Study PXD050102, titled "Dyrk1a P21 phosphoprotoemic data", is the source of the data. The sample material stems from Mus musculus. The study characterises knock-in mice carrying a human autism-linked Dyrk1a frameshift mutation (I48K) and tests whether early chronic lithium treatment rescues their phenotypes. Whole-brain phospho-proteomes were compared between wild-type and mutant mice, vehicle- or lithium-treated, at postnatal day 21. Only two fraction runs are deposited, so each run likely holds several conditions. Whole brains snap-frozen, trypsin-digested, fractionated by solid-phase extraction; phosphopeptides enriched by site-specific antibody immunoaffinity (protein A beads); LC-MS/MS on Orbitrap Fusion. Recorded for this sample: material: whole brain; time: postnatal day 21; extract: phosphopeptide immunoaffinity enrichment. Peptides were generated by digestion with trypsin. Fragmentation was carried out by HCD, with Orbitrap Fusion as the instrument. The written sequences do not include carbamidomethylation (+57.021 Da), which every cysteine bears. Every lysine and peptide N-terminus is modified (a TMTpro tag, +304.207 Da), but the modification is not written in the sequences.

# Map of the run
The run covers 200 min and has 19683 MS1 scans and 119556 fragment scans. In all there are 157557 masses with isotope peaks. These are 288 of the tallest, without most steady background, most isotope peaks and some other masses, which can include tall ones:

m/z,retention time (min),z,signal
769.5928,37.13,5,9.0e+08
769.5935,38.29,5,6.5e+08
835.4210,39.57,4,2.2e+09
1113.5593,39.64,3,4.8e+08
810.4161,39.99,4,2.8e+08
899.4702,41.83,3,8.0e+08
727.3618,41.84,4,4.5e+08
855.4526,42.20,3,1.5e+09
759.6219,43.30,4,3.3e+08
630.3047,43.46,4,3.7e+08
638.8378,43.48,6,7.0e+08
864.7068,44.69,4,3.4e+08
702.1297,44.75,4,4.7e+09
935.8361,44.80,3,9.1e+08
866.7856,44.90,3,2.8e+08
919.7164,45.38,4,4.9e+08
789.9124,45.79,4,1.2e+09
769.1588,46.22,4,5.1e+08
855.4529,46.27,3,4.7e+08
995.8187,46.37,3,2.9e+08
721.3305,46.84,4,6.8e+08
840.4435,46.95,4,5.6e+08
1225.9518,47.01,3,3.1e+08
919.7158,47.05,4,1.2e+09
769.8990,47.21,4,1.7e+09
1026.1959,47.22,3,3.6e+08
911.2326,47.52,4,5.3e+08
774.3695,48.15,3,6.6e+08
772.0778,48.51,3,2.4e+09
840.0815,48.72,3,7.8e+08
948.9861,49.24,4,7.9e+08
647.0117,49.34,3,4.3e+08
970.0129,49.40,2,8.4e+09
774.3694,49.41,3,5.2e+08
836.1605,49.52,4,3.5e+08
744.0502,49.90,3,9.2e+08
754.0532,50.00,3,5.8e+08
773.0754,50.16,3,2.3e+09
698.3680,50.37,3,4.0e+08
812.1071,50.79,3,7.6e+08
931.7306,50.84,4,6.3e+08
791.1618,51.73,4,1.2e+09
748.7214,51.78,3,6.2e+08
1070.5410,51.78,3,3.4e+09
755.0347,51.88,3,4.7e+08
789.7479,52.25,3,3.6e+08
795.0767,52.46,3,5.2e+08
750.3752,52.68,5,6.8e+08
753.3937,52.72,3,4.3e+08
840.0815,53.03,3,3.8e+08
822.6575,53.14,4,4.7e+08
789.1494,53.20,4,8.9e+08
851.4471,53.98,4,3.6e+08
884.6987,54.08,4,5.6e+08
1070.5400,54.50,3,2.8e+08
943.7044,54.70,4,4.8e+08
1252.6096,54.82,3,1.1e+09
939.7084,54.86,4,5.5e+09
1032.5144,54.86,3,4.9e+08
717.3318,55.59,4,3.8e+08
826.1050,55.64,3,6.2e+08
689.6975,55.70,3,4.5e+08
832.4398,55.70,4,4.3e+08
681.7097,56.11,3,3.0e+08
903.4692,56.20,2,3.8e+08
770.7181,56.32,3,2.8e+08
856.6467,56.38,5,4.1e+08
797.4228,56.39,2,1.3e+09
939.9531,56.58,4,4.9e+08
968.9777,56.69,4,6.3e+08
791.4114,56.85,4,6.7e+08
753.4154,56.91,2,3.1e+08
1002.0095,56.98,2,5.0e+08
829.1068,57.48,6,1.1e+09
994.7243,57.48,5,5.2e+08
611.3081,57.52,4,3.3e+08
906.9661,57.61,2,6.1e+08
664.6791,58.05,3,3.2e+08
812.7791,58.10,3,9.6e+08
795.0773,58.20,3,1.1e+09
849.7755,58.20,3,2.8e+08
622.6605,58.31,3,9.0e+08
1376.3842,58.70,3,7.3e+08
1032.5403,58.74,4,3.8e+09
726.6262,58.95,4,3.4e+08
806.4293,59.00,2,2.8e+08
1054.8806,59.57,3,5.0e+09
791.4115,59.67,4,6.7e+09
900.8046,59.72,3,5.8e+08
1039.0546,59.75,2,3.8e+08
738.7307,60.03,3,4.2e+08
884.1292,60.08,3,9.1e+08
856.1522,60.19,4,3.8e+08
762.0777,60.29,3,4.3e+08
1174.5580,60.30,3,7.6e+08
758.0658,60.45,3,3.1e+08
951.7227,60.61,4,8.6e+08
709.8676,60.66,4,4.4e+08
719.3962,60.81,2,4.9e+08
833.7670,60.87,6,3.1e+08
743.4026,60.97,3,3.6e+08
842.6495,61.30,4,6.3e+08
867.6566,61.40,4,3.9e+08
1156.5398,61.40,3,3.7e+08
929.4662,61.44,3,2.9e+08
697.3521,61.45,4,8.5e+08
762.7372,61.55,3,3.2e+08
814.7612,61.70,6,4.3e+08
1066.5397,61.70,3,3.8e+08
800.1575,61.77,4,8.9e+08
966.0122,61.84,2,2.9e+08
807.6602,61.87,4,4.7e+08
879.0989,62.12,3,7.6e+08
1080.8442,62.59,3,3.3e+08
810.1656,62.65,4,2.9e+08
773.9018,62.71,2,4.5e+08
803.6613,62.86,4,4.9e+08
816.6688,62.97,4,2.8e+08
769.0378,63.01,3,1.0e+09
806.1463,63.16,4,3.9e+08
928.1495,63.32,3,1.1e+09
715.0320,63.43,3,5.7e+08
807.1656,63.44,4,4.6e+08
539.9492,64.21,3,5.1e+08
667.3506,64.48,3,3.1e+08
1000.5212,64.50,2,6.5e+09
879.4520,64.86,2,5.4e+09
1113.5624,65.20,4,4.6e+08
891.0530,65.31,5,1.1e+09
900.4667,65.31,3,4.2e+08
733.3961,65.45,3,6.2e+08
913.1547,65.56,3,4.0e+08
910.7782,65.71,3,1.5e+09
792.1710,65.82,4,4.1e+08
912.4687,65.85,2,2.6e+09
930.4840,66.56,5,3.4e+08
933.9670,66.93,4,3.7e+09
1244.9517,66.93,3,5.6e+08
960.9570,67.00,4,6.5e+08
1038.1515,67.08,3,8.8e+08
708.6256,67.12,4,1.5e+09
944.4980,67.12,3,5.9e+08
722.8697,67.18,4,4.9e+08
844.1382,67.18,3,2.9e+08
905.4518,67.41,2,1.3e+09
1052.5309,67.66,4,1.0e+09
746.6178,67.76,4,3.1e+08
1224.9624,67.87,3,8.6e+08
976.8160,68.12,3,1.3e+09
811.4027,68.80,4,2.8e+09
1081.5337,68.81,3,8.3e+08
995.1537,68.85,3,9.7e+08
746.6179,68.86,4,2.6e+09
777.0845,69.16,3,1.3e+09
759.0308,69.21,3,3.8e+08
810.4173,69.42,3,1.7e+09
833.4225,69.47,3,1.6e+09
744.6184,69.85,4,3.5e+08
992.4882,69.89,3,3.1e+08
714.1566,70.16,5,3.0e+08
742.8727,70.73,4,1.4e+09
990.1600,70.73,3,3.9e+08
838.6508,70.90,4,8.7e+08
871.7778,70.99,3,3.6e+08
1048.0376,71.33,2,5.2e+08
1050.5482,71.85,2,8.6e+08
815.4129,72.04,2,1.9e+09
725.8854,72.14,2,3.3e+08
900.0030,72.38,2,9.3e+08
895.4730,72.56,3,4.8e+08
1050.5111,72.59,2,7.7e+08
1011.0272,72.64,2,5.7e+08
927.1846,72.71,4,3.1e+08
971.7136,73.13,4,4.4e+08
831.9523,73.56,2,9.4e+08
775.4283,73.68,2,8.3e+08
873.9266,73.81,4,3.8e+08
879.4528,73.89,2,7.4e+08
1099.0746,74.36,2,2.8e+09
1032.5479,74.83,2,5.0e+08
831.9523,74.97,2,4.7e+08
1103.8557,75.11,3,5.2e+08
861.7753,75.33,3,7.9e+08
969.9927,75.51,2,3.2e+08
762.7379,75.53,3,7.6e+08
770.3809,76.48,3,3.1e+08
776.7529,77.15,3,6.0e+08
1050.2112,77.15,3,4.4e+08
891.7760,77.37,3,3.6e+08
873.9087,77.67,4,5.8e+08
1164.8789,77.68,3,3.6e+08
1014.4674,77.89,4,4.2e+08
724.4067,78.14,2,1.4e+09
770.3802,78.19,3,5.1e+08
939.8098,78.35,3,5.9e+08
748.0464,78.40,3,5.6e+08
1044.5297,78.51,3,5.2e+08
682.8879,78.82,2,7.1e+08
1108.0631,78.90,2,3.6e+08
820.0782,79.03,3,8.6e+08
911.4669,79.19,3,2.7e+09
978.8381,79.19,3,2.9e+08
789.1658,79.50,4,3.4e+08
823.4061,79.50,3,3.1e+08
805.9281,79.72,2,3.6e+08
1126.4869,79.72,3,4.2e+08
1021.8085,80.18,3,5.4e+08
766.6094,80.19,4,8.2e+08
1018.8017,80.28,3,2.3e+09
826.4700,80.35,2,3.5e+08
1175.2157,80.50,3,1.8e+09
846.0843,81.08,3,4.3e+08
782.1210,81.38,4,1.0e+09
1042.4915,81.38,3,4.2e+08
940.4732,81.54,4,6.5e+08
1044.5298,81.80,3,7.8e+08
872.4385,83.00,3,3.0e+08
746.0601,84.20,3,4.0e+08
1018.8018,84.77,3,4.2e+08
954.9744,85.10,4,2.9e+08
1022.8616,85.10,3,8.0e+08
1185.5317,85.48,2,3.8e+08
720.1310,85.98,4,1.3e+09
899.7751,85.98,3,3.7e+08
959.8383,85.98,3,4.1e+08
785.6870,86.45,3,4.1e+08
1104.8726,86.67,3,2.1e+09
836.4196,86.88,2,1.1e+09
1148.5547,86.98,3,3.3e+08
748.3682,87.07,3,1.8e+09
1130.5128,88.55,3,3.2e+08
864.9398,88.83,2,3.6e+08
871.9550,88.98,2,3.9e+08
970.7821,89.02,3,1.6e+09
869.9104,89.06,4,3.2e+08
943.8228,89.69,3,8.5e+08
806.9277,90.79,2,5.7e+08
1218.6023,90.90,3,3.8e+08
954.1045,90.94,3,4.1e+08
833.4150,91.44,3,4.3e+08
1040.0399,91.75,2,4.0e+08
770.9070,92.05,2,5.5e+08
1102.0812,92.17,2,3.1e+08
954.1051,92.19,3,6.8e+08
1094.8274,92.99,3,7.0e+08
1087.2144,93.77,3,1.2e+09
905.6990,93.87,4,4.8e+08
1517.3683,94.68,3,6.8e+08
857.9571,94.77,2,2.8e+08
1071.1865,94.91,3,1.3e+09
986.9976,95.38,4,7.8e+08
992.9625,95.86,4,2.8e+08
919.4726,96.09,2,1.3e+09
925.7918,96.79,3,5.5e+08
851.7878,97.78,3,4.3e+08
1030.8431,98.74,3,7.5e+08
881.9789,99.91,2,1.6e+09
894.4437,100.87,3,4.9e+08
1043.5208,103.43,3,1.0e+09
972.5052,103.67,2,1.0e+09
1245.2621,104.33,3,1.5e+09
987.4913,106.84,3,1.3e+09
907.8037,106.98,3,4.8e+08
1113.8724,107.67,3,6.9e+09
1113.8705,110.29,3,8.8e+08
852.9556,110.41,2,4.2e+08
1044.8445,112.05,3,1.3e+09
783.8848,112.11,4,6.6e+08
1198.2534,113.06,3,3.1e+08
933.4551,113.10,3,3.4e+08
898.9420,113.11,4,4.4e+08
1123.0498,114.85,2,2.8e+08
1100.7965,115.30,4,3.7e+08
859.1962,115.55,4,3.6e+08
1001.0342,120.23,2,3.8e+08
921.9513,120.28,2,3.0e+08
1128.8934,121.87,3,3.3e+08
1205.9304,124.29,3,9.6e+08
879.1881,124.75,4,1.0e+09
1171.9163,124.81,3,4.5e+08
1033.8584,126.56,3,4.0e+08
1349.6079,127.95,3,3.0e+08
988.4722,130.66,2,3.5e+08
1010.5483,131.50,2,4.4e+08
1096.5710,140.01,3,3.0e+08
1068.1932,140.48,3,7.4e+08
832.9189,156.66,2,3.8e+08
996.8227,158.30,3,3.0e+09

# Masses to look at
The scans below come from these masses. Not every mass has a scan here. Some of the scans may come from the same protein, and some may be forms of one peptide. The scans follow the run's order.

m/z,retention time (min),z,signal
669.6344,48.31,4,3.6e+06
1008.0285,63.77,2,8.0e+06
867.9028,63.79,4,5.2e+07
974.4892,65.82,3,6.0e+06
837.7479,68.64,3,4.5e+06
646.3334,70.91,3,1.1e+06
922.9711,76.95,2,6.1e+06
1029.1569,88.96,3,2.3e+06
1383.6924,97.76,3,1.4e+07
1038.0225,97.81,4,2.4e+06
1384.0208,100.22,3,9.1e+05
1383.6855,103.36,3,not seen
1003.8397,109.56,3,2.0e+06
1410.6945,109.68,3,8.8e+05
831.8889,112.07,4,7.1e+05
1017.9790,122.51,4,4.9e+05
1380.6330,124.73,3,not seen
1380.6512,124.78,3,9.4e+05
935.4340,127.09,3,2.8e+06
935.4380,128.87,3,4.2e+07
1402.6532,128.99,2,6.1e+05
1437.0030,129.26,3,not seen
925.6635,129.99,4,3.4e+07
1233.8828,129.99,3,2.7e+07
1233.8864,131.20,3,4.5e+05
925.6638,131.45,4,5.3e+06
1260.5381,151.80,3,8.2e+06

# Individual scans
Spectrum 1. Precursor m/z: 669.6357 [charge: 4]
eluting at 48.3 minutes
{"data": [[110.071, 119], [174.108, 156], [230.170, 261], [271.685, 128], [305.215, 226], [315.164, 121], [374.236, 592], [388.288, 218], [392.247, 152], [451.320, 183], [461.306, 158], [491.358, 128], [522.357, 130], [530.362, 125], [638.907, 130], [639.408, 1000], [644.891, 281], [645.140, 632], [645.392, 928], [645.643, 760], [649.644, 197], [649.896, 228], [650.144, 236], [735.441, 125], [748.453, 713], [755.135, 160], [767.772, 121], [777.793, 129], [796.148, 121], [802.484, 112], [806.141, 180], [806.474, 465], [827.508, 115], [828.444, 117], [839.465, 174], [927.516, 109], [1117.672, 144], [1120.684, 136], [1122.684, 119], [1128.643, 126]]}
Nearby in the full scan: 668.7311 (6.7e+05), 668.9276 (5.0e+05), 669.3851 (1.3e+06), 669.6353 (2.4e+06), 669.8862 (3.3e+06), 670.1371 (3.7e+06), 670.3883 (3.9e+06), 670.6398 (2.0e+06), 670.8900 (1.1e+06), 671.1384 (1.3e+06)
What each peak is: none made
Interpretation: unassigned

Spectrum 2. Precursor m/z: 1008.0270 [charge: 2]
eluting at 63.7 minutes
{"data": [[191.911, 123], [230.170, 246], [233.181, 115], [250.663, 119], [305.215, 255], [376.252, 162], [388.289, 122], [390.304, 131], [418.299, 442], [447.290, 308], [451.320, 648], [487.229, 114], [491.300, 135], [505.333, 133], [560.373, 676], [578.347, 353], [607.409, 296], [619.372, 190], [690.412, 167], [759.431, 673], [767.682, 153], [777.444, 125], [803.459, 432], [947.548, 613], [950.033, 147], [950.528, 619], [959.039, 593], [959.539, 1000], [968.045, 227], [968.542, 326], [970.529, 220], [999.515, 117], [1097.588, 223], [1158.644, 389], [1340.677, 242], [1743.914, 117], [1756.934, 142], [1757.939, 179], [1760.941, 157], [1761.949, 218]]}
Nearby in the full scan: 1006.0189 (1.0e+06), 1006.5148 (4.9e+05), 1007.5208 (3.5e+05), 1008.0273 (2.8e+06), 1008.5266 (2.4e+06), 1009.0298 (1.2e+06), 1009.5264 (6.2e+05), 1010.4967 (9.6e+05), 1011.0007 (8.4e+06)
What each peak is: 451.32 [y1 +K], 607.41 [y3 +GV], 947.55 [y6 +PNE], 1158.64 [y8 +PN], 418.30 [b1 +L], 505.33 [b2 +S], 619.37 [b3 +N], 690.41 [b4 +A], 759.43 [b5-H3PO4], 970.53 [b7-H3PO4], 390.30 [a1], 959.04 [parent-H3PO4²⁺], 999.52 [parent-NH3²⁺], 305.22 [intact tag], 959.54 [parent-H3PO4²⁺ iso1]
Interpretation: LSNAS[+79.9663]PNPNEGVK - 99%

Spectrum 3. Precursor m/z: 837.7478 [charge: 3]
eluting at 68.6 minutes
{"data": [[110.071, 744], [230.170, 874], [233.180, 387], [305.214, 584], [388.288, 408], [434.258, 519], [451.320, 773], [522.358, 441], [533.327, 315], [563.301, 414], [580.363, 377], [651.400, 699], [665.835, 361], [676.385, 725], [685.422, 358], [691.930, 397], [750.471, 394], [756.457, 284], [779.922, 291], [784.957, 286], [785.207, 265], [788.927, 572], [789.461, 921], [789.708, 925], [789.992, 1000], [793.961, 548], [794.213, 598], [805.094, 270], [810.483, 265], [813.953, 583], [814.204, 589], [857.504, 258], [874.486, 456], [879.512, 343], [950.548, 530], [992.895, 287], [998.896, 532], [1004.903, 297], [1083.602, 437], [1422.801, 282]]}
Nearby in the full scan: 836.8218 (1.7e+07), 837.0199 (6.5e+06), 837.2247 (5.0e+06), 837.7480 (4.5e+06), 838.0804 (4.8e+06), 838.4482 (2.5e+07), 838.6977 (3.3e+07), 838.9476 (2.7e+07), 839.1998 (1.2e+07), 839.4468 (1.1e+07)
What each peak is: 451.32 [y1 +K], 522.36 [y2 +A], 685.42 [y3 +Y], 756.46 [y4 +A], 857.50 [y5 +T], 1083.60 [y7 +PE], 434.26 [b1 +E], 563.30 [b2 +E], 676.39 [b3 +I], 874.49 [b5 +PT], 665.84 [b9-H3PO4²⁺], 805.09 [parent-H3PO4³⁺], 110.07 [immonium H], 305.21 [intact tag]
Interpretation: EEIPTHSYS[+79.9663]PETAYAK - 65%; or EEIPTHS[+79.9663]YSPETAYAK - 30%
Same sequence; the site is what is uncertain.

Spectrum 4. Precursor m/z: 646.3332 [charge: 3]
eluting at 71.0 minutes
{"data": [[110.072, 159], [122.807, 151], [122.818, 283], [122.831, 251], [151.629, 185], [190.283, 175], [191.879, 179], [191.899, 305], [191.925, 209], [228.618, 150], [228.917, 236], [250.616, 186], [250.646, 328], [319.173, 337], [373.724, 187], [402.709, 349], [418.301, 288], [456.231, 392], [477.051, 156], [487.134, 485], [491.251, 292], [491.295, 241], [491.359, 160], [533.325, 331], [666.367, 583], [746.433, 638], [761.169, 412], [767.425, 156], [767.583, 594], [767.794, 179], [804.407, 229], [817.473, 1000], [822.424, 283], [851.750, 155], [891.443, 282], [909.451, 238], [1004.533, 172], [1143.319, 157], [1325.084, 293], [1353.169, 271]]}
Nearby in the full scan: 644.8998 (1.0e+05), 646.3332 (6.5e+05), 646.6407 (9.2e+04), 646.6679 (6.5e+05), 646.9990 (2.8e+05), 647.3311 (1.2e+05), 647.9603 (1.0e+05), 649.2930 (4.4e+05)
What each peak is: 319.17 [y3 +SGR], 456.23 [y4 +H], 228.62 [y4²⁺], 666.37 [y6 +PI], 418.30 [b1 +L], 533.33 [b2 +D], 746.43 [b4 +NV], 817.47 [b5 +A], 822.42 [y8-H3PO4], 909.45 [y9-H3PO4], 110.07 [immonium H]
Interpretation: LDNVALSSS[+79.9663]PIHSGR - 85%; or LDNVALSS[+79.9663]SPIHSGR - 10%
Same sequence; the site is what is uncertain.

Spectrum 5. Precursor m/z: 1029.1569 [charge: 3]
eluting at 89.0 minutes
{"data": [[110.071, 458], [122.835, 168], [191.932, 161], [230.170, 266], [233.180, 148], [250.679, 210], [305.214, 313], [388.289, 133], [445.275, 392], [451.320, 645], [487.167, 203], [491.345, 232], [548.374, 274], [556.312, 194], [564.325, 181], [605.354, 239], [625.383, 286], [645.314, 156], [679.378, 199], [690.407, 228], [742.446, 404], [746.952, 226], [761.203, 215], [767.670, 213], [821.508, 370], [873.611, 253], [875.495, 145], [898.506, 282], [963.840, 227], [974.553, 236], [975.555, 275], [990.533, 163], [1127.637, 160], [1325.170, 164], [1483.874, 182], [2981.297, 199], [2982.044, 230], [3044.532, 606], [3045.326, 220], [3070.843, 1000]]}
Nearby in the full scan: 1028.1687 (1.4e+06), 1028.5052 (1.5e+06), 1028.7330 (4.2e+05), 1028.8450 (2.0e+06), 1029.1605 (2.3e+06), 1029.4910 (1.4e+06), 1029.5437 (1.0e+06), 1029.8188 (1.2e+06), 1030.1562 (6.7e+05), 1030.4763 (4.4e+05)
What each peak is: 451.32 [y1 +K], 873.61 [y5], 1483.87 [y12], 742.45 [y12²⁺], 445.28 [b2-H3PO4], 110.07 [immonium H], 305.21 [intact tag]
Interpretation: AS[+79.9663]PCPS[+79.9663]PGSCHPPNSSGAPVLIK - 45%; or AS[+79.9663]PCPSPGS[+79.9663]CHPPNSSGAPVLIK - 10%; or other - 45%
Same sequence; the site is what is uncertain.

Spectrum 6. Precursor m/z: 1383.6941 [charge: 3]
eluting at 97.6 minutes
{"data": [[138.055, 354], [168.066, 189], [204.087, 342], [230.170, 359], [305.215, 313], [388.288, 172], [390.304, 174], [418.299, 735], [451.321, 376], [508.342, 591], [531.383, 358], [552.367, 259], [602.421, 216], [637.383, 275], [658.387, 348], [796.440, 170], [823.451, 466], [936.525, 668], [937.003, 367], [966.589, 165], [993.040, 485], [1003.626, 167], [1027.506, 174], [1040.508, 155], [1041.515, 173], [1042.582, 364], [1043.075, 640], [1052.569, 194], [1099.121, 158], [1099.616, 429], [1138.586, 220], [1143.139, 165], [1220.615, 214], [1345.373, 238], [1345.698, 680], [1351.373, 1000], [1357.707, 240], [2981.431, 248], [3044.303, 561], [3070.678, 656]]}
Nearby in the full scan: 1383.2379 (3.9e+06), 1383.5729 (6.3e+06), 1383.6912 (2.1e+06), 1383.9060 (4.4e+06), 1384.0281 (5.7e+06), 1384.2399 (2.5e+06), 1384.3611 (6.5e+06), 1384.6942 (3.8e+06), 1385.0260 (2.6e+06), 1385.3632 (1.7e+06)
What each peak is: 451.32 [y1 +K], 508.34 [y2 +G], 637.38 [y3 +E], 823.45 [y5 +GE], 936.53 [y6 +L], 1138.59 [y8 +SD], 418.30 [b1 +L], 531.38 [b2 +I], 602.42 [b3 +A], 1003.63 [b7], 993.04 [b17²⁺], 1042.58 [b18²⁺ +V], 1099.12 [b19²⁺ +L], 390.30 [a1], 305.22 [intact tag], 1043.08 [b18²⁺ iso1]
Interpretation: LIAASSRPNQAGSEGQLVLSSSQS[+79.9663]EESDLGEEGK - 30%; or LIAASSRPNQAGSEGQLVLSSS[+79.9663]QSEESDLGEEGK - 25%; or LIAASSRPNQAGSEGQLVLSS[+79.9663]SQSEESDLGEEGK - 20%; or LIAASSRPNQAGSEGQLVLS[+79.9663]SSQSEESDLGEEGK - 15%; or other - 10%
Same sequence; the site is what is uncertain.

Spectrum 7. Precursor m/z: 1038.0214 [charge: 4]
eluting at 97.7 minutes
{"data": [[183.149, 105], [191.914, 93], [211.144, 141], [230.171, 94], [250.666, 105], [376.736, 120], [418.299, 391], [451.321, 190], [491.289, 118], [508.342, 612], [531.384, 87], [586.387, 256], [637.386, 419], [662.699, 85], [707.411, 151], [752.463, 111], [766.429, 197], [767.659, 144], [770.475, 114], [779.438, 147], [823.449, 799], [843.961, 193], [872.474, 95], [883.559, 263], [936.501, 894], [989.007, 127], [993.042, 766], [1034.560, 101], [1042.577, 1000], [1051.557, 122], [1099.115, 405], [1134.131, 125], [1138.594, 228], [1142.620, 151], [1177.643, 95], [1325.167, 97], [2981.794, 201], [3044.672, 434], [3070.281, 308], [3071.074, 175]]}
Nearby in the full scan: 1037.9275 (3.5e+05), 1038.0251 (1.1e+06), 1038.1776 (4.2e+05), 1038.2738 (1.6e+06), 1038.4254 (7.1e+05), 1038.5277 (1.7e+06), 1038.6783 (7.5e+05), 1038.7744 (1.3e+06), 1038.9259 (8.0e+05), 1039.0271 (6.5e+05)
What each peak is: 451.32 [y1 +K], 508.34 [y2 +G], 637.39 [y3 +E], 766.43 [y4 +E], 823.45 [y5 +G], 1051.56 [y7 +DL], 1138.59 [y8 +S], 418.30 [b1 +L], 531.38 [b2 +I], 707.41 [b11²⁺], 779.44 [b13²⁺ +GS], 843.96 [b14²⁺ +E], 872.47 [b15²⁺ +G], 936.50 [b16²⁺ +Q], 993.04 [b17²⁺ +L], 1042.58 [b18²⁺ +V], 1099.12 [b19²⁺ +L], 1134.13 [b20-NH3²⁺], 1177.64 [b21-NH3²⁺]
Interpretation: LIAASSRPNQAGSEGQLVLSSSQS[+79.9663]EESDLGEEGK - 40%; or LIAASSRPNQAGSEGQLVLSSS[+79.9663]QSEESDLGEEGK - 30%; or LIAASSRPNQAGSEGQLVLSS[+79.9663]SQSEESDLGEEGK - 20%; or LIAASSRPNQAGSEGQLVLS[+79.9663]SSQSEESDLGEEGK - 5%
Same sequence; the site is what is uncertain.

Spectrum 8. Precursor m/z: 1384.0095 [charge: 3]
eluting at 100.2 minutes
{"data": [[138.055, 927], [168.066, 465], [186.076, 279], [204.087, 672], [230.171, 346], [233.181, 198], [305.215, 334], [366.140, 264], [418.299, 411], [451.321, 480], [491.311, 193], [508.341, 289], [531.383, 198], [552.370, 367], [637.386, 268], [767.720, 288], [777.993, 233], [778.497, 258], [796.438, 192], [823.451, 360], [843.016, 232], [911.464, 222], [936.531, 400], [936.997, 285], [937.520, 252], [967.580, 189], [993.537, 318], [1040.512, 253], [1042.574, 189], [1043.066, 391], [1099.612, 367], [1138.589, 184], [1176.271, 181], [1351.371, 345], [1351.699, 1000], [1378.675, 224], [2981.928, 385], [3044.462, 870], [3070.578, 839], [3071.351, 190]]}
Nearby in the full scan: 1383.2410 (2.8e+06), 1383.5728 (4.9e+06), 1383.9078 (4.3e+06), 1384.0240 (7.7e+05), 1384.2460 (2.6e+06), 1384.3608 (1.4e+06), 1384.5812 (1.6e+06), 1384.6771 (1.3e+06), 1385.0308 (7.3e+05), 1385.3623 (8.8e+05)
What each peak is: 451.32 [y1 +K], 508.34 [y2 +G], 637.39 [y3 +E], 823.45 [y5 +GE], 936.53 [y6 +L], 1138.59 [y8 +SD], 418.30 [b1 +L], 531.38 [b2 +I], 937.00 [b16²⁺], 993.54 [b17²⁺ +L], 1043.07 [b18²⁺ +V], 1099.61 [b19²⁺ +L], 491.31 [y2-NH3], 1378.68 [y10-H2O], 1351.37 [parent-H3PO4³⁺], 305.22 [intact tag], 1351.70 [parent-H3PO4³⁺ iso1]
Interpretation: LIAASSRPN[+0.9840]QAGSEGQLVLS[+79.9663]SSQSEESDLGEEGK - 55%; or LIAASSRPNQAGSEGQ[+0.9840]LVLS[+79.9663]SSQSEESDLGEEGK - 15%; or LIAASSRPNQ[+0.9840]AGSEGQLVLS[+79.9663]SSQSEESDLGEEGK - 15%

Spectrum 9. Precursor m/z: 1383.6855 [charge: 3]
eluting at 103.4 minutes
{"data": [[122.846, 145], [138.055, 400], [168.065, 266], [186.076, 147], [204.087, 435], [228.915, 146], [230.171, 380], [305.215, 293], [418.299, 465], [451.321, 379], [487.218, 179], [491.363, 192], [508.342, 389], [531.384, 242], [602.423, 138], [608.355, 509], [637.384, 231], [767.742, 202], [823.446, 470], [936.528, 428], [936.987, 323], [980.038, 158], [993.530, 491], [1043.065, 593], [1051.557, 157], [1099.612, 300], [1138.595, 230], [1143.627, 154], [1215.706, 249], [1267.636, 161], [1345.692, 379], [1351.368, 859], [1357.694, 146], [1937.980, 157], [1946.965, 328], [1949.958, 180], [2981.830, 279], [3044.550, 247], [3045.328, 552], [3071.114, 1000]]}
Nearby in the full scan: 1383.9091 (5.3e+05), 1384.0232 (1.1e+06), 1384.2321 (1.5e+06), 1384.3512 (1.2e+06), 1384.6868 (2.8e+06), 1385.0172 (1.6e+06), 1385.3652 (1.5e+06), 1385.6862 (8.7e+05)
What each peak is: 451.32 [y1 +K], 508.34 [y2 +G], 637.38 [y3 +E], 823.45 [y5 +GE], 936.53 [y6 +L], 1051.56 [y7 +D], 1138.60 [y8 +S], 1267.64 [y9 +E], 418.30 [b1 +L], 531.38 [b2 +I], 602.42 [b3 +A], 305.22 [intact tag]
Interpretation: LIAASSRPNQAGSEGQLVLS[+79.9663]SSQSEESDLGEEGK - 20%; or LIAASSRPNQAGSEGQLVLSS[+79.9663]SQSEESDLGEEGK - 15%; or LIAASSRPNQAGSEGQLVLSSSQS[+79.9663]EESDLGEEGK - 15%; or LIAASSRPNQAGSEGQLVLSSS[+79.9663]QSEESDLGEEGK - 15%; or other - 35%
Same sequence; the site is what is uncertain.

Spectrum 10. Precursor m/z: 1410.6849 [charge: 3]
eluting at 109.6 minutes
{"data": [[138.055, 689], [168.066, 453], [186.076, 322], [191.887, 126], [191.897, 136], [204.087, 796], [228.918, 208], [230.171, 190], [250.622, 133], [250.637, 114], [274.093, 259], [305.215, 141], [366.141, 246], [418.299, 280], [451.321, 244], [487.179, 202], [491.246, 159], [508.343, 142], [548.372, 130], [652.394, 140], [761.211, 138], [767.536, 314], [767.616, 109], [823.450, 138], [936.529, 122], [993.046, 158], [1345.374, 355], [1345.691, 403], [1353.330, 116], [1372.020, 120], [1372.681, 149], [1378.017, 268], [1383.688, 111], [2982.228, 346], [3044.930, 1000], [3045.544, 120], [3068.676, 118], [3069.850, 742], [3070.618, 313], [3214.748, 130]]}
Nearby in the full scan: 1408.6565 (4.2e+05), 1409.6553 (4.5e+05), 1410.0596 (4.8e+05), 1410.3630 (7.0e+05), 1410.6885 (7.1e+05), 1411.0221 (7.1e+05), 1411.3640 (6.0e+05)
What each peak is: 451.32 [y1 +K], 508.34 [y2 +G], 823.45 [y5 +GEE], 936.53 [y6 +L], 418.30 [b1 +L], 993.05 [b17²⁺], 305.22 [intact tag]
Interpretation: LIAASSRPNQAGSEGQLVLS[+79.9663]SSQSEES[+79.9663]DLGEEGK picked at isotope +1 - 5%; or LIAASSRPNQAGSEGQLVLSSSQS[+79.9663]EES[+79.9663]DLGEEGK picked at isotope +1 - 5%; or LIAASSRPNQAGSEGQLVLSSS[+79.9663]QSEES[+79.9663]DLGEEGK picked at isotope +1 - 5%; or LIAASSRPNQAGSEGQLVLSS[+79.9663]SQSEES[+79.9663]DLGEEGK picked at isotope +1 - 5%; or other - 80%
Same sequence; the site is what is uncertain.

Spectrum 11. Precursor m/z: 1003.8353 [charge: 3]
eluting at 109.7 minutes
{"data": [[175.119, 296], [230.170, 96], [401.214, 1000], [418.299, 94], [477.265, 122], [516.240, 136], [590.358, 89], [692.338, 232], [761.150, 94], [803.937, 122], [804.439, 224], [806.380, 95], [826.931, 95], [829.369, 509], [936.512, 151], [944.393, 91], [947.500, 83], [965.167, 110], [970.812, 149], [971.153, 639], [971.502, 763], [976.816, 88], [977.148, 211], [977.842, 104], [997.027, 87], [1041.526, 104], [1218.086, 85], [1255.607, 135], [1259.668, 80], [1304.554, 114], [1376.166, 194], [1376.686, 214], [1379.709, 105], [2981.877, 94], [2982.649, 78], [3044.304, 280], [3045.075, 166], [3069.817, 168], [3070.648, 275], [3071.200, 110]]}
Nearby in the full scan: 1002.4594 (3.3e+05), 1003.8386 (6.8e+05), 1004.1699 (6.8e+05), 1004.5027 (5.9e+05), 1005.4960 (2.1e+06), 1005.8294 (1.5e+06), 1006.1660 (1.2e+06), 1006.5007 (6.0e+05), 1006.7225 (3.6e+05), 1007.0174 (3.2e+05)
What each peak is: 175.12 [y1 +R], 692.34 [y6], 806.38 [y7 +N], 1259.67 [y11], 418.30 [b1 +L], 826.93 [b9-H3PO4²⁺], 947.50 [b11-H3PO4²⁺], 997.03 [b12-H3PO4²⁺]
Interpretation: LEAKES[+79.9663]CEDLQVLNPGSEFR - 90%

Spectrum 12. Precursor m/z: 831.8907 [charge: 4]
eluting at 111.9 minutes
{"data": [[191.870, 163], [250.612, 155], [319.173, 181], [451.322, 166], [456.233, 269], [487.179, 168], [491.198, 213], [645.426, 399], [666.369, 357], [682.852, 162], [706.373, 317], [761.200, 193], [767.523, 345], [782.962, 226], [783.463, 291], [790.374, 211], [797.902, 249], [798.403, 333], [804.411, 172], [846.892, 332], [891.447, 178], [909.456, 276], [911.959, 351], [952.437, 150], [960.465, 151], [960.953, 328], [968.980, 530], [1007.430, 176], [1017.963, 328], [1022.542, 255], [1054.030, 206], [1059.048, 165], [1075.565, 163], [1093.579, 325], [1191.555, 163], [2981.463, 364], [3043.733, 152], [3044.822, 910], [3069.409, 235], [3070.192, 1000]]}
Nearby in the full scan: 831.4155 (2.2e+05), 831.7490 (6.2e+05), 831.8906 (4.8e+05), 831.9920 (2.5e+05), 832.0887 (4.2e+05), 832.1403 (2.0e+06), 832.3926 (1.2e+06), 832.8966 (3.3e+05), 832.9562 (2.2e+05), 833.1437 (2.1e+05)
What each peak is: 319.17 [y3 +SGR], 456.23 [y4 +H], 666.37 [y6 +PI], 1007.43 [y9 +SSS[+79.9663]], 1191.56 [y11 +AL], 846.89 [b11²⁺], 960.95 [b13²⁺ +LD], 1017.96 [b14²⁺ +N], 909.46 [y9-H3PO4], 1022.54 [y10-H3PO4], 1093.58 [y11-H3PO4], 797.90 [b11-H3PO4²⁺], 911.96 [b13-H3PO4²⁺], 952.44 [b13-NH3²⁺], 968.98 [b14-H3PO4²⁺], 1054.03 [b16-H3PO4²⁺], 798.40 [b11-H3PO4²⁺ iso1]
Interpretation: NS[+79.9663]YRLSWGTENLDNVALSSS[+79.9663]PIHSGR - 40%; or NSYRLS[+79.9663]WGTENLDNVALSSS[+79.9663]PIHSGR - 30%; or NSYRLSWGT[+79.9663]ENLDNVALSSS[+79.9663]PIHSGR - 5%; or other - 25%
Same sequence; the site is what is uncertain.

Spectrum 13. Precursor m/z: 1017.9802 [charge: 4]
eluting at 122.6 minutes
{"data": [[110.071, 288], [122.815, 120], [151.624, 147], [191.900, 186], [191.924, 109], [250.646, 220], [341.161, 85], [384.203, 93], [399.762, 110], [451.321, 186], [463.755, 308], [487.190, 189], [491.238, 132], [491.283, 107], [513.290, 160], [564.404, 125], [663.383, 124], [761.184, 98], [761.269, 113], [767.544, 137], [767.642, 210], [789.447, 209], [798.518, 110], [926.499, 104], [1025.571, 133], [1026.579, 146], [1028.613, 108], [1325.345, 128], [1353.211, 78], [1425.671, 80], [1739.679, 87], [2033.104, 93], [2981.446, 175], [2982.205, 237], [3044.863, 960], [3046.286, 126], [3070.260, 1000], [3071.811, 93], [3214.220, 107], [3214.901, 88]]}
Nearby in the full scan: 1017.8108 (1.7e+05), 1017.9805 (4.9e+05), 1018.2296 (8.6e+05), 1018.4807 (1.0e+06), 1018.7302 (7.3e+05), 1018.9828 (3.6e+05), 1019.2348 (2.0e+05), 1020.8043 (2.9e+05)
What each peak is: 451.32 [y1 +K], 564.40 [y2 +L], 798.52 [y4 +PH], 399.76 [y4²⁺], 1028.61 [y6 +TE], 491.28 [b2 +DA], 789.45 [b5 +LAN], 926.50 [b6 +H], 463.76 [b6²⁺], 1025.57 [b7 +V], 513.29 [b7²⁺], 341.16 [int(GWP)], 110.07 [immonium H], 1026.58 [b7 iso1]
Interpretation: DALANHVPAGWPDES[+79.9663]LAGS[+79.9663]DSEELDTEPHLK - 30%; or DALANHVPAGWPDES[+79.9663]LAGSDS[+79.9663]EELDTEPHLK - 30%; or DALANHVPAGWPDESLAGS[+79.9663]DS[+79.9663]EELDTEPHLK - 25%
Same sequence; the site is what is uncertain.

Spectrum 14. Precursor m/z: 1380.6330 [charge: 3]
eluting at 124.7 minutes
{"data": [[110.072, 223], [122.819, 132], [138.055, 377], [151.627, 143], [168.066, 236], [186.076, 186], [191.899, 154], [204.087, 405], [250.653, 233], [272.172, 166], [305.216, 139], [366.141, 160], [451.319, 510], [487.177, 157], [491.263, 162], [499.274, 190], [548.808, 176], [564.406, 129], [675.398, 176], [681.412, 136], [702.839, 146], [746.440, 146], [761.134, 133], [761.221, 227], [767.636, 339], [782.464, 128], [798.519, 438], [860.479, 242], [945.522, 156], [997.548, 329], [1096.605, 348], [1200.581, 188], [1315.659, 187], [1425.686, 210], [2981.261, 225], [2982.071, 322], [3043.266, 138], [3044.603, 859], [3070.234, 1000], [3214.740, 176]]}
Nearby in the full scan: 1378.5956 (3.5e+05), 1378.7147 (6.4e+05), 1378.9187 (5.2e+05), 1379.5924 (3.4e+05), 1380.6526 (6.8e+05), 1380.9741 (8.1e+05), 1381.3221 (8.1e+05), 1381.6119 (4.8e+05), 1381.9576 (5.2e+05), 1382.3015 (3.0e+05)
What each peak is: 451.32 [y1 +K], 564.41 [y2 +L], 798.52 [y4 +PH], 675.40 [b4], 746.44 [b5 +A], 860.48 [b6 +N], 997.55 [b7 +H], 499.27 [b7²⁺], 1096.61 [b8 +V], 548.81 [b8²⁺], 110.07 [immonium H], 305.22 [intact tag]
Interpretation: ADALANHVPAGWPDES[+79.9663]LAGSDSEELDT[+79.9663]EPHLK - 20%; or ADALANHVPAGWPDESLAGS[+79.9663]DSEELDT[+79.9663]EPHLK - 15%; or ADALANHVPAGWPDESLAGSDS[+79.9663]EELDT[+79.9663]EPHLK - 15%; or ADALANHVPAGWPDES[+79.9663]LAGSDS[+79.9663]EELDTEPHLK - 15%; or other - 35%
Same sequence; the site is what is uncertain.

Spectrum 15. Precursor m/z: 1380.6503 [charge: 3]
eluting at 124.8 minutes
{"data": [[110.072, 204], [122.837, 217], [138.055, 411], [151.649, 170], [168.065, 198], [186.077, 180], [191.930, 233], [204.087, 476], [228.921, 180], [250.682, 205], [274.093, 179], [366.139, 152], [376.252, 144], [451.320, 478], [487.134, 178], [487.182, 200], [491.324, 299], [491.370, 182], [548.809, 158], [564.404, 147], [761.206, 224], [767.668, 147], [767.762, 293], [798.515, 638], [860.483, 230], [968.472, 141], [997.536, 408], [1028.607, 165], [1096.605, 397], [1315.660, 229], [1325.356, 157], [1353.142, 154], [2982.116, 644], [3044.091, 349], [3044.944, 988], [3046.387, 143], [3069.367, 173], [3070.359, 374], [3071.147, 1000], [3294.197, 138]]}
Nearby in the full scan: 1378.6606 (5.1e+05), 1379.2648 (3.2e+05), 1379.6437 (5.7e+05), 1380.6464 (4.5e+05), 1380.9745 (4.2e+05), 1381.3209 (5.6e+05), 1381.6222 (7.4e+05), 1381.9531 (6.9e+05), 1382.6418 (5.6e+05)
What each peak is: 451.32 [y1 +K], 564.40 [y2 +L], 798.52 [y4 +PH], 1028.61 [y6 +TE], 376.25 [b1 +A], 860.48 [b6], 997.54 [b7 +H], 1096.61 [b8 +V], 548.81 [b8²⁺], 968.47 [b16²⁺], 110.07 [immonium H]
Interpretation: ADALANHVPAGWPDESLAGS[+79.9663]DS[+79.9663]EELDTEPHLK - 65%; or ADALANHVPAGWPDES[+79.9663]LAGSDS[+79.9663]EELDTEPHLK - 10%; or ADALANHVPAGWPDES[+79.9663]LAGS[+79.9663]DSEELDTEPHLK - 10%; or other - 15%
Same sequence; the site is what is uncertain.

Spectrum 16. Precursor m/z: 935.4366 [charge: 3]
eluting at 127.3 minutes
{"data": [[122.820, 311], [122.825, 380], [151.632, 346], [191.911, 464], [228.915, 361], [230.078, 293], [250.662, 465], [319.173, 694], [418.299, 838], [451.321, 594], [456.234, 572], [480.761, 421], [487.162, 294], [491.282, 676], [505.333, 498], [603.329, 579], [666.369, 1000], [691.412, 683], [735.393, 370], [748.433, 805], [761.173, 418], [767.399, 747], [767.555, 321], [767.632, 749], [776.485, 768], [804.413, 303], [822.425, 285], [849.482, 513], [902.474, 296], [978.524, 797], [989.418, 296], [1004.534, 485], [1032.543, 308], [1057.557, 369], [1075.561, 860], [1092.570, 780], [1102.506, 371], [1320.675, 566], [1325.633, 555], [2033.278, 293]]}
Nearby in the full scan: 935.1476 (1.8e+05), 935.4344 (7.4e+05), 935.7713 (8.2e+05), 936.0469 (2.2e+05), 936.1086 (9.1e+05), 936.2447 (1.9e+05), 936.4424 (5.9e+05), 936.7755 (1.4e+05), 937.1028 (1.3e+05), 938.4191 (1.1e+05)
Compared with scan 4, the neutral mass is about 867.31 Da heavier. Recurring here: scan 4's b1, y3, y4 and y6.
What each peak is: 319.17 [y3 +SGR], 456.23 [y4 +H], 666.37 [y6 +PI], 418.30 [b1 +L], 505.33 [b2 +S], 691.41 [b3 +W], 748.43 [b4 +G], 849.48 [b5 +T], 978.52 [b6 +E], 1092.57 [b7 +N], 1320.68 [b9 +LD], 735.39 [y7-H3PO4], 822.43 [y8-H3PO4], 989.42 [y9-H3PO4], 1102.51 [y10-H3PO4], 230.08 [int(DN)]
Interpretation: LSWGTENLDNVALS[+79.9663]SS[+79.9663]PIHSGR - 90%; or LSWGTENLDNVALSS[+79.9663]S[+79.9663]PIHSGR - 5%
Same sequence; the site is what is uncertain.

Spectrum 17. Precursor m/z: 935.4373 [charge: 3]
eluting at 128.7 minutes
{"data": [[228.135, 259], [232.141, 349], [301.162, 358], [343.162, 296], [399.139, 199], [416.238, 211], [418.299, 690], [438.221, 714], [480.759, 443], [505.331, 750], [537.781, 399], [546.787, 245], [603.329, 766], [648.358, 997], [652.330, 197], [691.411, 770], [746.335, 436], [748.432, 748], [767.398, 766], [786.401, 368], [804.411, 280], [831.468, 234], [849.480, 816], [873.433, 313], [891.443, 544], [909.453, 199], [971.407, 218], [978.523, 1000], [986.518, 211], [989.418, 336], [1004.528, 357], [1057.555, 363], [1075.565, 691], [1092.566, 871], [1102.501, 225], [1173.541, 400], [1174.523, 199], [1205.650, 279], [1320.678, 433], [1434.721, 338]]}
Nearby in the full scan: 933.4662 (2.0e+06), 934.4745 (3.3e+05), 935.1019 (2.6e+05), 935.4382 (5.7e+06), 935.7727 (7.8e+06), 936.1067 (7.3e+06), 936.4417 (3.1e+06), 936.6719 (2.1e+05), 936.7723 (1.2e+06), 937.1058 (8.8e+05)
Same precursor as scan 16. A modification may sit on another residue here, which would move the fragments between the two sites. Recurring here: scan 16's b1, b2, b3, b4, b5, b6, b7 and b9.
What each peak is: 232.14 [y2 +GR], 399.14 [y3 +S[+79.9663]], 746.34 [y6 +PIH], 418.30 [b1 +L], 505.33 [b2 +S], 691.41 [b3 +W], 748.43 [b4 +G], 849.48 [b5 +T], 978.52 [b6 +E], 1092.57 [b7 +N], 1205.65 [b8 +L], 1320.68 [b9 +D], 1434.72 [b10 +N], 301.16 [y3-H3PO4], 438.22 [y4-H3PO4], 648.36 [y6-H3PO4], 989.42 [y9-H3PO4], 1102.50 [y10-H3PO4], 1173.54 [y11-H3PO4], 831.47 [b5-H2O], 228.14 [int(NL)], 343.16 [int(NLD)]
Interpretation: LSWGTENLDNVALSSS[+79.9663]PIHS[+79.9663]GR - 90%; or LSWGTENLDNVALSS[+79.9663]SPIHS[+79.9663]GR - 5%
Same sequence; the site is what is uncertain.

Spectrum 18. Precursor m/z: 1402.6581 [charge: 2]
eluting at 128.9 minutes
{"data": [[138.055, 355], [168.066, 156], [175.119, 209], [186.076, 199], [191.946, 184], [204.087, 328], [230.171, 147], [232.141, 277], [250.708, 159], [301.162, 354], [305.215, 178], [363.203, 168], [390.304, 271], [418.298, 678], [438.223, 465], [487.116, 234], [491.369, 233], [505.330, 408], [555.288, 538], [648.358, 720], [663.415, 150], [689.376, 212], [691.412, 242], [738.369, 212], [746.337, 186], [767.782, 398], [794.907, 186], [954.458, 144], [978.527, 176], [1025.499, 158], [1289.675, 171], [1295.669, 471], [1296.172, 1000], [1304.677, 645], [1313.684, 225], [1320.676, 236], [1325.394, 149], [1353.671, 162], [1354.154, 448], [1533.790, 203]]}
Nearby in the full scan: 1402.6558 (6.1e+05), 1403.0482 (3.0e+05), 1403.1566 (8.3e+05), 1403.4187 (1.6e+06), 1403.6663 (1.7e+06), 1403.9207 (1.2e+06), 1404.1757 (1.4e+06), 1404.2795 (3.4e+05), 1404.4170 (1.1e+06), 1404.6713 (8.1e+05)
Same neutral mass as scan 17, in a different charge state and at about the same time. Recurring here: scan 17's b1, b2, b3, b6, b9, y2 and y6.
What each peak is: 175.12 [y1 +R], 232.14 [y2 +G], 746.34 [y6], 418.30 [b1 +L], 505.33 [b2 +S], 691.41 [b3 +W], 978.53 [b6 +GTE], 1320.68 [b9 +NLD], 1533.79 [b11 +NV], 301.16 [y3-H3PO4], 438.22 [y4-H3PO4], 648.36 [y6-H3PO4], 390.30 [a1], 663.42 [a3], 1353.67 [parent-H3PO4²⁺], 305.22 [intact tag]
Interpretation: LSWGTENLDNVALSSS[+79.9663]PIHS[+79.9663]GR - 90%; or LSWGTENLDNVALS[+79.9663]SSPIHS[+79.9663]GR - 5%
Same sequence; the site is what is uncertain.

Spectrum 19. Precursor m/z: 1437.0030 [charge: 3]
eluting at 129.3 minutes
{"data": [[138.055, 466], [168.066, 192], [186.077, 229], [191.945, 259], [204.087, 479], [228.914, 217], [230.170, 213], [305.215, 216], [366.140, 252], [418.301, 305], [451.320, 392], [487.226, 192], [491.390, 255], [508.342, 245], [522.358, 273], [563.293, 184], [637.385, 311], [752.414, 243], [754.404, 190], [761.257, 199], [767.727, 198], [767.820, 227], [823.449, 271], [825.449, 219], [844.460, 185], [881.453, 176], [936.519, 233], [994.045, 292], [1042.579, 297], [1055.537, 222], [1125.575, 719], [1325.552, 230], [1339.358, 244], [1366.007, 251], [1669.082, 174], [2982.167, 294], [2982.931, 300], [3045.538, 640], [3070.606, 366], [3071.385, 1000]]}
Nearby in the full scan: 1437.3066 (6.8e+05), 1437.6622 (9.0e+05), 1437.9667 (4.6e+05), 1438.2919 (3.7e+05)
What each peak is: none made
Interpretation: no peptide assigned

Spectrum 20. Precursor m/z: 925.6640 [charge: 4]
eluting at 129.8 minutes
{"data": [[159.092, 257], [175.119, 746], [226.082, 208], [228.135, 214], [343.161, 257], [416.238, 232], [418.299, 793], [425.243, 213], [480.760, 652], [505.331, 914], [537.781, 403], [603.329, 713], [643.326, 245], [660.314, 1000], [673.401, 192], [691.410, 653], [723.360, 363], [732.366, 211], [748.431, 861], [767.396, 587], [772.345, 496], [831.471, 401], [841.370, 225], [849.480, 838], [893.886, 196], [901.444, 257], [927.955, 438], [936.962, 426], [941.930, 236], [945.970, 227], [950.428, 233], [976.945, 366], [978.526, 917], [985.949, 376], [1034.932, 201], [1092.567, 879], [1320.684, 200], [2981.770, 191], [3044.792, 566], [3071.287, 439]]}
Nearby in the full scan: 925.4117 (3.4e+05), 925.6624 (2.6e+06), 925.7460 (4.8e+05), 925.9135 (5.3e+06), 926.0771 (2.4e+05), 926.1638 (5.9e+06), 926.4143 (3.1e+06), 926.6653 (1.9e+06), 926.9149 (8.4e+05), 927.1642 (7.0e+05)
What each peak is: 175.12 [y1 +R], 660.31 [y5], 418.30 [b1 +L], 505.33 [b2 +S], 691.41 [b3 +W], 748.43 [b4 +G], 849.48 [b5 +T], 978.53 [b6 +E], 1092.57 [b7 +N], 1320.68 [b9 +LD], 772.35 [y13-H3PO4²⁺], 1034.93 [y18-H3PO4²⁺], 673.40 [b3-H2O], 831.47 [b5-H2O], 228.14 [int(NL)], 343.16 [int(NLD)], 159.09 [immonium W]
Interpretation: LSWGTENLDNVALSSS[+79.9663]PIHSGRS[+79.9663]S[+79.9663]PCLDR - 20%; or LSWGTENLDNVALSSS[+79.9663]PIHS[+79.9663]GRSS[+79.9663]PCLDR - 15%; or LSWGTENLDNVALSS[+79.9663]S[+79.9663]PIHSGRSS[+79.9663]PCLDR - 10%; or LSWGTENLDNVALS[+79.9663]SS[+79.9663]PIHSGRSS[+79.9663]PCLDR - 5%; or other - 50%
Same sequence; the site is what is uncertain.

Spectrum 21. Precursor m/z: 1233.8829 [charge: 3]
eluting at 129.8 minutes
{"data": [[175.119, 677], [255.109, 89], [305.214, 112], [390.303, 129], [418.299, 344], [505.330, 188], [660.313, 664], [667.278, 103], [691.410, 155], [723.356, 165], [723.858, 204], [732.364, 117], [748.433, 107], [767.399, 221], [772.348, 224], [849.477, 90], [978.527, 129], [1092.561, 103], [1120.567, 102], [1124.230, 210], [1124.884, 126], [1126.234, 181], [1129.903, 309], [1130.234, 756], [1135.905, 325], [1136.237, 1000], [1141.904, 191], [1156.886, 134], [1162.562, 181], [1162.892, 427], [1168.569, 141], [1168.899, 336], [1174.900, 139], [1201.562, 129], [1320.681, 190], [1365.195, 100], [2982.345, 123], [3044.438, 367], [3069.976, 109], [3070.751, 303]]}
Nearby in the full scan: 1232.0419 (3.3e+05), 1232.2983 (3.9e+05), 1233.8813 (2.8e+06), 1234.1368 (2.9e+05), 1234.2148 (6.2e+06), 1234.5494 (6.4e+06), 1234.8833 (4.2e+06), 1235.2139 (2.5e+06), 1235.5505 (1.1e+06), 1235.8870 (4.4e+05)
What each peak is: 175.12 [y1 +R], 660.31 [y5], 418.30 [b1 +L], 505.33 [b2 +S], 691.41 [b3 +W], 748.43 [b4 +G], 849.48 [b5 +T], 978.53 [b6 +E], 1092.56 [b7 +N], 1320.68 [b9 +LD], 667.28 [y11-H3PO4²⁺], 772.35 [y13-H3PO4²⁺], 390.30 [a1], 305.21 [intact tag]
Interpretation: LSWGTENLDNVALSSS[+79.9663]PIHS[+79.9663]GRSS[+79.9663]PCLDR - 35%; or LSWGTENLDNVALSSS[+79.9663]PIHSGRS[+79.9663]S[+79.9663]PCLDR - 25%; or LSWGTENLDNVALS[+79.9663]SSPIHS[+79.9663]GRSS[+79.9663]PCLDR - 5%; or LSWGTENLDNVALSS[+79.9663]SPIHS[+79.9663]GRSS[+79.9663]PCLDR - 5%; or other - 30%
Same sequence; the site is what is uncertain.

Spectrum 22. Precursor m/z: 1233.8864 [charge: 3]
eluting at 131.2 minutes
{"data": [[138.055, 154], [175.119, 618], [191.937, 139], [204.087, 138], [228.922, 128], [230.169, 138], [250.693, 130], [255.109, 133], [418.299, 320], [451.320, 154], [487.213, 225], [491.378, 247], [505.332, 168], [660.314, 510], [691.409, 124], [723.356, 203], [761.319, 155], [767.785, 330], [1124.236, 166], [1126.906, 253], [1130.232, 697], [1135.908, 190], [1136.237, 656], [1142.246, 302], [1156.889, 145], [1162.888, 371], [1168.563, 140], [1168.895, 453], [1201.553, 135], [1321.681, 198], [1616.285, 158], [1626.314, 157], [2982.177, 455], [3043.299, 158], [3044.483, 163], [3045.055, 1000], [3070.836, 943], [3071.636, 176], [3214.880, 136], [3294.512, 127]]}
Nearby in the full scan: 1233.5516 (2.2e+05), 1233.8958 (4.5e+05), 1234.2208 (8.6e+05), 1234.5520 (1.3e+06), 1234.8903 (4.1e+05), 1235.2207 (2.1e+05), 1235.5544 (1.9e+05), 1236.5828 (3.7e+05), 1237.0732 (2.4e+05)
What each peak is: 175.12 [y1 +R], 660.31 [y5], 418.30 [b1 +L], 505.33 [b2 +S], 691.41 [b3 +W]
Interpretation: LSWGT[+79.9663]ENLDNVALSSS[+79.9663]PIHSGRSS[+79.9663]PCLDR - 15%; or LSWGT[+79.9663]ENLDNVALSSSPIHSGRS[+79.9663]S[+79.9663]PCLDR - 5%; or LSWGT[+79.9663]ENLDNVALSSSPIHS[+79.9663]GRSS[+79.9663]PCLDR - 5%; or LSWGT[+79.9663]ENLDNVALS[+79.9663]SSPIHSGRSS[+79.9663]PCLDR - 5%; or other - 70%
Same sequence; the site is what is uncertain.

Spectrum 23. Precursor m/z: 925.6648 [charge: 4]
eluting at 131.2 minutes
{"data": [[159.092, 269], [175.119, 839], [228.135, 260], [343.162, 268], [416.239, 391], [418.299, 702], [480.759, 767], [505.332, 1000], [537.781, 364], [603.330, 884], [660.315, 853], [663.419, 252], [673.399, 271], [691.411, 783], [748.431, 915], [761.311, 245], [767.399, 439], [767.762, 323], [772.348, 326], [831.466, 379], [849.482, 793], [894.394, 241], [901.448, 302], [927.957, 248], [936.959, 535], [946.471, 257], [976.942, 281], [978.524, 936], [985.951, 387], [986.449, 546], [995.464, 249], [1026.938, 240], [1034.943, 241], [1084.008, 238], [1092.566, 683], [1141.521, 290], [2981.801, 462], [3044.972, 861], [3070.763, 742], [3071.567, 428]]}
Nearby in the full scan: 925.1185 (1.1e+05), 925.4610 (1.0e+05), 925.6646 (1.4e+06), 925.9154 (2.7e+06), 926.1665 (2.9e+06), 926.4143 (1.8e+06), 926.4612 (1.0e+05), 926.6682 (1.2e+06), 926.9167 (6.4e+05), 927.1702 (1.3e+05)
What each peak is: 175.12 [y1 +R], 660.32 [y5], 418.30 [b1 +L], 505.33 [b2 +S], 691.41 [b3 +W], 748.43 [b4 +G], 849.48 [b5 +T], 978.52 [b6 +E], 1092.57 [b7 +N], 772.35 [y13-H3PO4²⁺], 1034.94 [y18-H3PO4²⁺], 673.40 [b3-H2O], 831.47 [b5-H2O], 663.42 [a3], 228.14 [int(NL)], 343.16 [int(NLD)], 159.09 [immonium W]
Interpretation: LSWGTENLDNVALSSS[+79.9663]PIHSGRS[+79.9663]S[+79.9663]PCLDR - 30%; or LSWGTENLDNVALSSS[+79.9663]PIHS[+79.9663]GRSS[+79.9663]PCLDR - 25%; or LSWGTENLDNVALS[+79.9663]SSPIHSGRS[+79.9663]S[+79.9663]PCLDR - 5%; or LSWGTENLDNVALSS[+79.9663]SPIHSGRS[+79.9663]S[+79.9663]PCLDR - 5%; or other - 35%
Same sequence; the site is what is uncertain.

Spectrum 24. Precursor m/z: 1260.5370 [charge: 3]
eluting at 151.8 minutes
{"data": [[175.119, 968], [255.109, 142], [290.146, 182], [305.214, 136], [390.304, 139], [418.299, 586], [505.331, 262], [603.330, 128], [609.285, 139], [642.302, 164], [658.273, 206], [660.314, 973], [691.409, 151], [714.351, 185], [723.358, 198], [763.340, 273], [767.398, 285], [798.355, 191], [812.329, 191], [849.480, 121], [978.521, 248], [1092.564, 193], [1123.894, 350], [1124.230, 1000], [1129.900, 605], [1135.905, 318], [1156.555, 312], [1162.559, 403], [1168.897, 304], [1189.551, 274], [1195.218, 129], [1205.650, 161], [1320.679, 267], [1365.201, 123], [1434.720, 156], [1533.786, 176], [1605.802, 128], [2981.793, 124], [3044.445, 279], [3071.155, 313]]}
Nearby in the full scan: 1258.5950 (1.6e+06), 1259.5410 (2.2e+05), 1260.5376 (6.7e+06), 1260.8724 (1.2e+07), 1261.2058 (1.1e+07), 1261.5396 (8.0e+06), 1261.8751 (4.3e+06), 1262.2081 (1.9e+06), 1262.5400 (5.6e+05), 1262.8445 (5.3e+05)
Compared with scan 18, the neutral mass is about 975.29 Da heavier. Shared peaks include that scan's b1, b2, b3, b6, b9, b11 and y1.
What each peak is: 175.12 [y1 +R], 290.15 [y2 +D], 660.31 [y5 +PCL], 418.30 [b1 +L], 505.33 [b2 +S], 691.41 [b3 +W], 849.48 [b5 +GT], 978.52 [b6 +E], 1092.56 [b7 +N], 1205.65 [b8 +L], 1320.68 [b9 +D], 1434.72 [b10 +N], 1533.79 [b11 +V], 642.30 [y5-H2O], 812.33 [y13-H3PO4²⁺], 3071.16 [y26-H2O], 390.30 [a1], 305.21 [intact tag]
Interpretation: LSWGTENLDNVALSSS[+79.9663]PIHS[+79.9663]GRS[+79.9663]S[+79.9663]PCLDR - 55%; or LSWGTENLDNVALS[+79.9663]SSPIHS[+79.9663]GRS[+79.9663]S[+79.9663]PCLDR - 10%; or LSWGTENLDNVALSS[+79.9663]SPIHS[+79.9663]GRS[+79.9663]S[+79.9663]PCLDR - 10%; or other - 25%
Same sequence; the site is what is uncertain.

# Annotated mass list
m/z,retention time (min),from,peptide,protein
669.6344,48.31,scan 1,unassigned,-
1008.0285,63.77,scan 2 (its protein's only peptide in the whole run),LSNAS[+79.9663]PNPNEGVK,Ell2 (rests on one peptide)
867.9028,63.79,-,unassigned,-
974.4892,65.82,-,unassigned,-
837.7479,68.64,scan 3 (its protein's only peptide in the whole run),EEIPTHSYS[+79.9663]PETAYAK (site uncertain),Tmem135 (rests on one peptide)
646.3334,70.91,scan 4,LDNVALSSS[+79.9663]PIHSGR (site uncertain),Ank2
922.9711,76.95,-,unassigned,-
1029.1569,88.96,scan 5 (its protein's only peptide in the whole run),AS[+79.9663]PCPS[+79.9663]PGSCHPPNSSGAPVLIK (only a guess),"Chrna4, if the peptide is right (rests on one peptide)"
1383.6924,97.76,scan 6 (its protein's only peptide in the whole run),LIAASSRPNQAGSEGQLVLSSSQS[+79.9663]EESDLGEEGK (site uncertain),Appl1 (rests on one peptide)
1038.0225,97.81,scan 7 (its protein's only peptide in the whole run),LIAASSRPNQAGSEGQLVLSSSQS[+79.9663]EESDLGEEGK (site uncertain),Appl1 (rests on one peptide)
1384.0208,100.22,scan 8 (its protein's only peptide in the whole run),LIAASSRPN[+0.9840]QAGSEGQLVLS[+79.9663]SSQSEESDLGEEGK (uncertain),Appl1 (rests on one peptide)
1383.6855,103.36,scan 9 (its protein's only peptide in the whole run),LIAASSRPNQAGSEGQLVLS[+79.9663]SSQSEESDLGEEGK (only a guess),"Appl1, if the peptide is right (rests on one peptide)"
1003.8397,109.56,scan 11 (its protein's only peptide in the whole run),LEAKES[+79.9663]CEDLQVLNPGSEFR,Nek4 (rests on one peptide)
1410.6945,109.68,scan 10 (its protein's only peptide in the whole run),LIAASSRPNQAGSEGQLVLS[+79.9663]SSQSEES[+79.9663]DLGEEGK picked at isotope +1 (only a guess),"Appl1, if the peptide is right (rests on one peptide)"
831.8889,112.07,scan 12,NS[+79.9663]YRLSWGTENLDNVALSSS[+79.9663]PIHSGR (only a guess),"Ank2, if the peptide is right"
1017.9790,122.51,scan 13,DALANHVPAGWPDES[+79.9663]LAGS[+79.9663]DSEELDTEPHLK (site uncertain),Celsr1
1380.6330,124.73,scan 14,ADALANHVPAGWPDES[+79.9663]LAGSDSEELDT[+79.9663]EPHLK (only a guess),"Celsr1, if the peptide is right"
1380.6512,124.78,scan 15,ADALANHVPAGWPDESLAGS[+79.9663]DS[+79.9663]EELDTEPHLK (site uncertain),Celsr1
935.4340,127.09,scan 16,LSWGTENLDNVALS[+79.9663]SS[+79.9663]PIHSGR (site uncertain),Ank2
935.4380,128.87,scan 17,LSWGTENLDNVALSSS[+79.9663]PIHS[+79.9663]GR (site uncertain),Ank2
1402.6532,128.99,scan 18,LSWGTENLDNVALSSS[+79.9663]PIHS[+79.9663]GR (site uncertain),Ank2
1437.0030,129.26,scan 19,unassigned,-
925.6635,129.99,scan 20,LSWGTENLDNVALSSS[+79.9663]PIHSGRS[+79.9663]S[+79.9663]PCLDR (only a guess),"Ank2, if the peptide is right"
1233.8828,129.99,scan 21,LSWGTENLDNVALSSS[+79.9663]PIHS[+79.9663]GRSS[+79.9663]PCLDR (only a guess),"Ank2, if the peptide is right"
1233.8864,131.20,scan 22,LSWGT[+79.9663]ENLDNVALSSS[+79.9663]PIHSGRSS[+79.9663]PCLDR (only a guess),"Ank2, if the peptide is right"
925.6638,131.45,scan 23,LSWGTENLDNVALSSS[+79.9663]PIHSGRS[+79.9663]S[+79.9663]PCLDR (only a guess),"Ank2, if the peptide is right"
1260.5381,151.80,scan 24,LSWGTENLDNVALSSS[+79.9663]PIHS[+79.9663]GRS[+79.9663]S[+79.9663]PCLDR (uncertain),"Ank2, if the peptide is right"

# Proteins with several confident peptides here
- Scans 4, 16, 17 and 18: 2 peptides of Ankyrin 2, brain (Ank2, A0A1D5RLB2). These scans cover residues 15-36 of its 121 residues. Scans 12, 20, 21, 22, 23 and 24 may belong here too.
- Scans 13 and 15: 2 peptides of Cadherin EGF LAG seven-pass G-type receptor 1 (Celsr1, O35161). These scans cover residues 2867-2898 of its 3034 residues. Scan 14 may belong here too.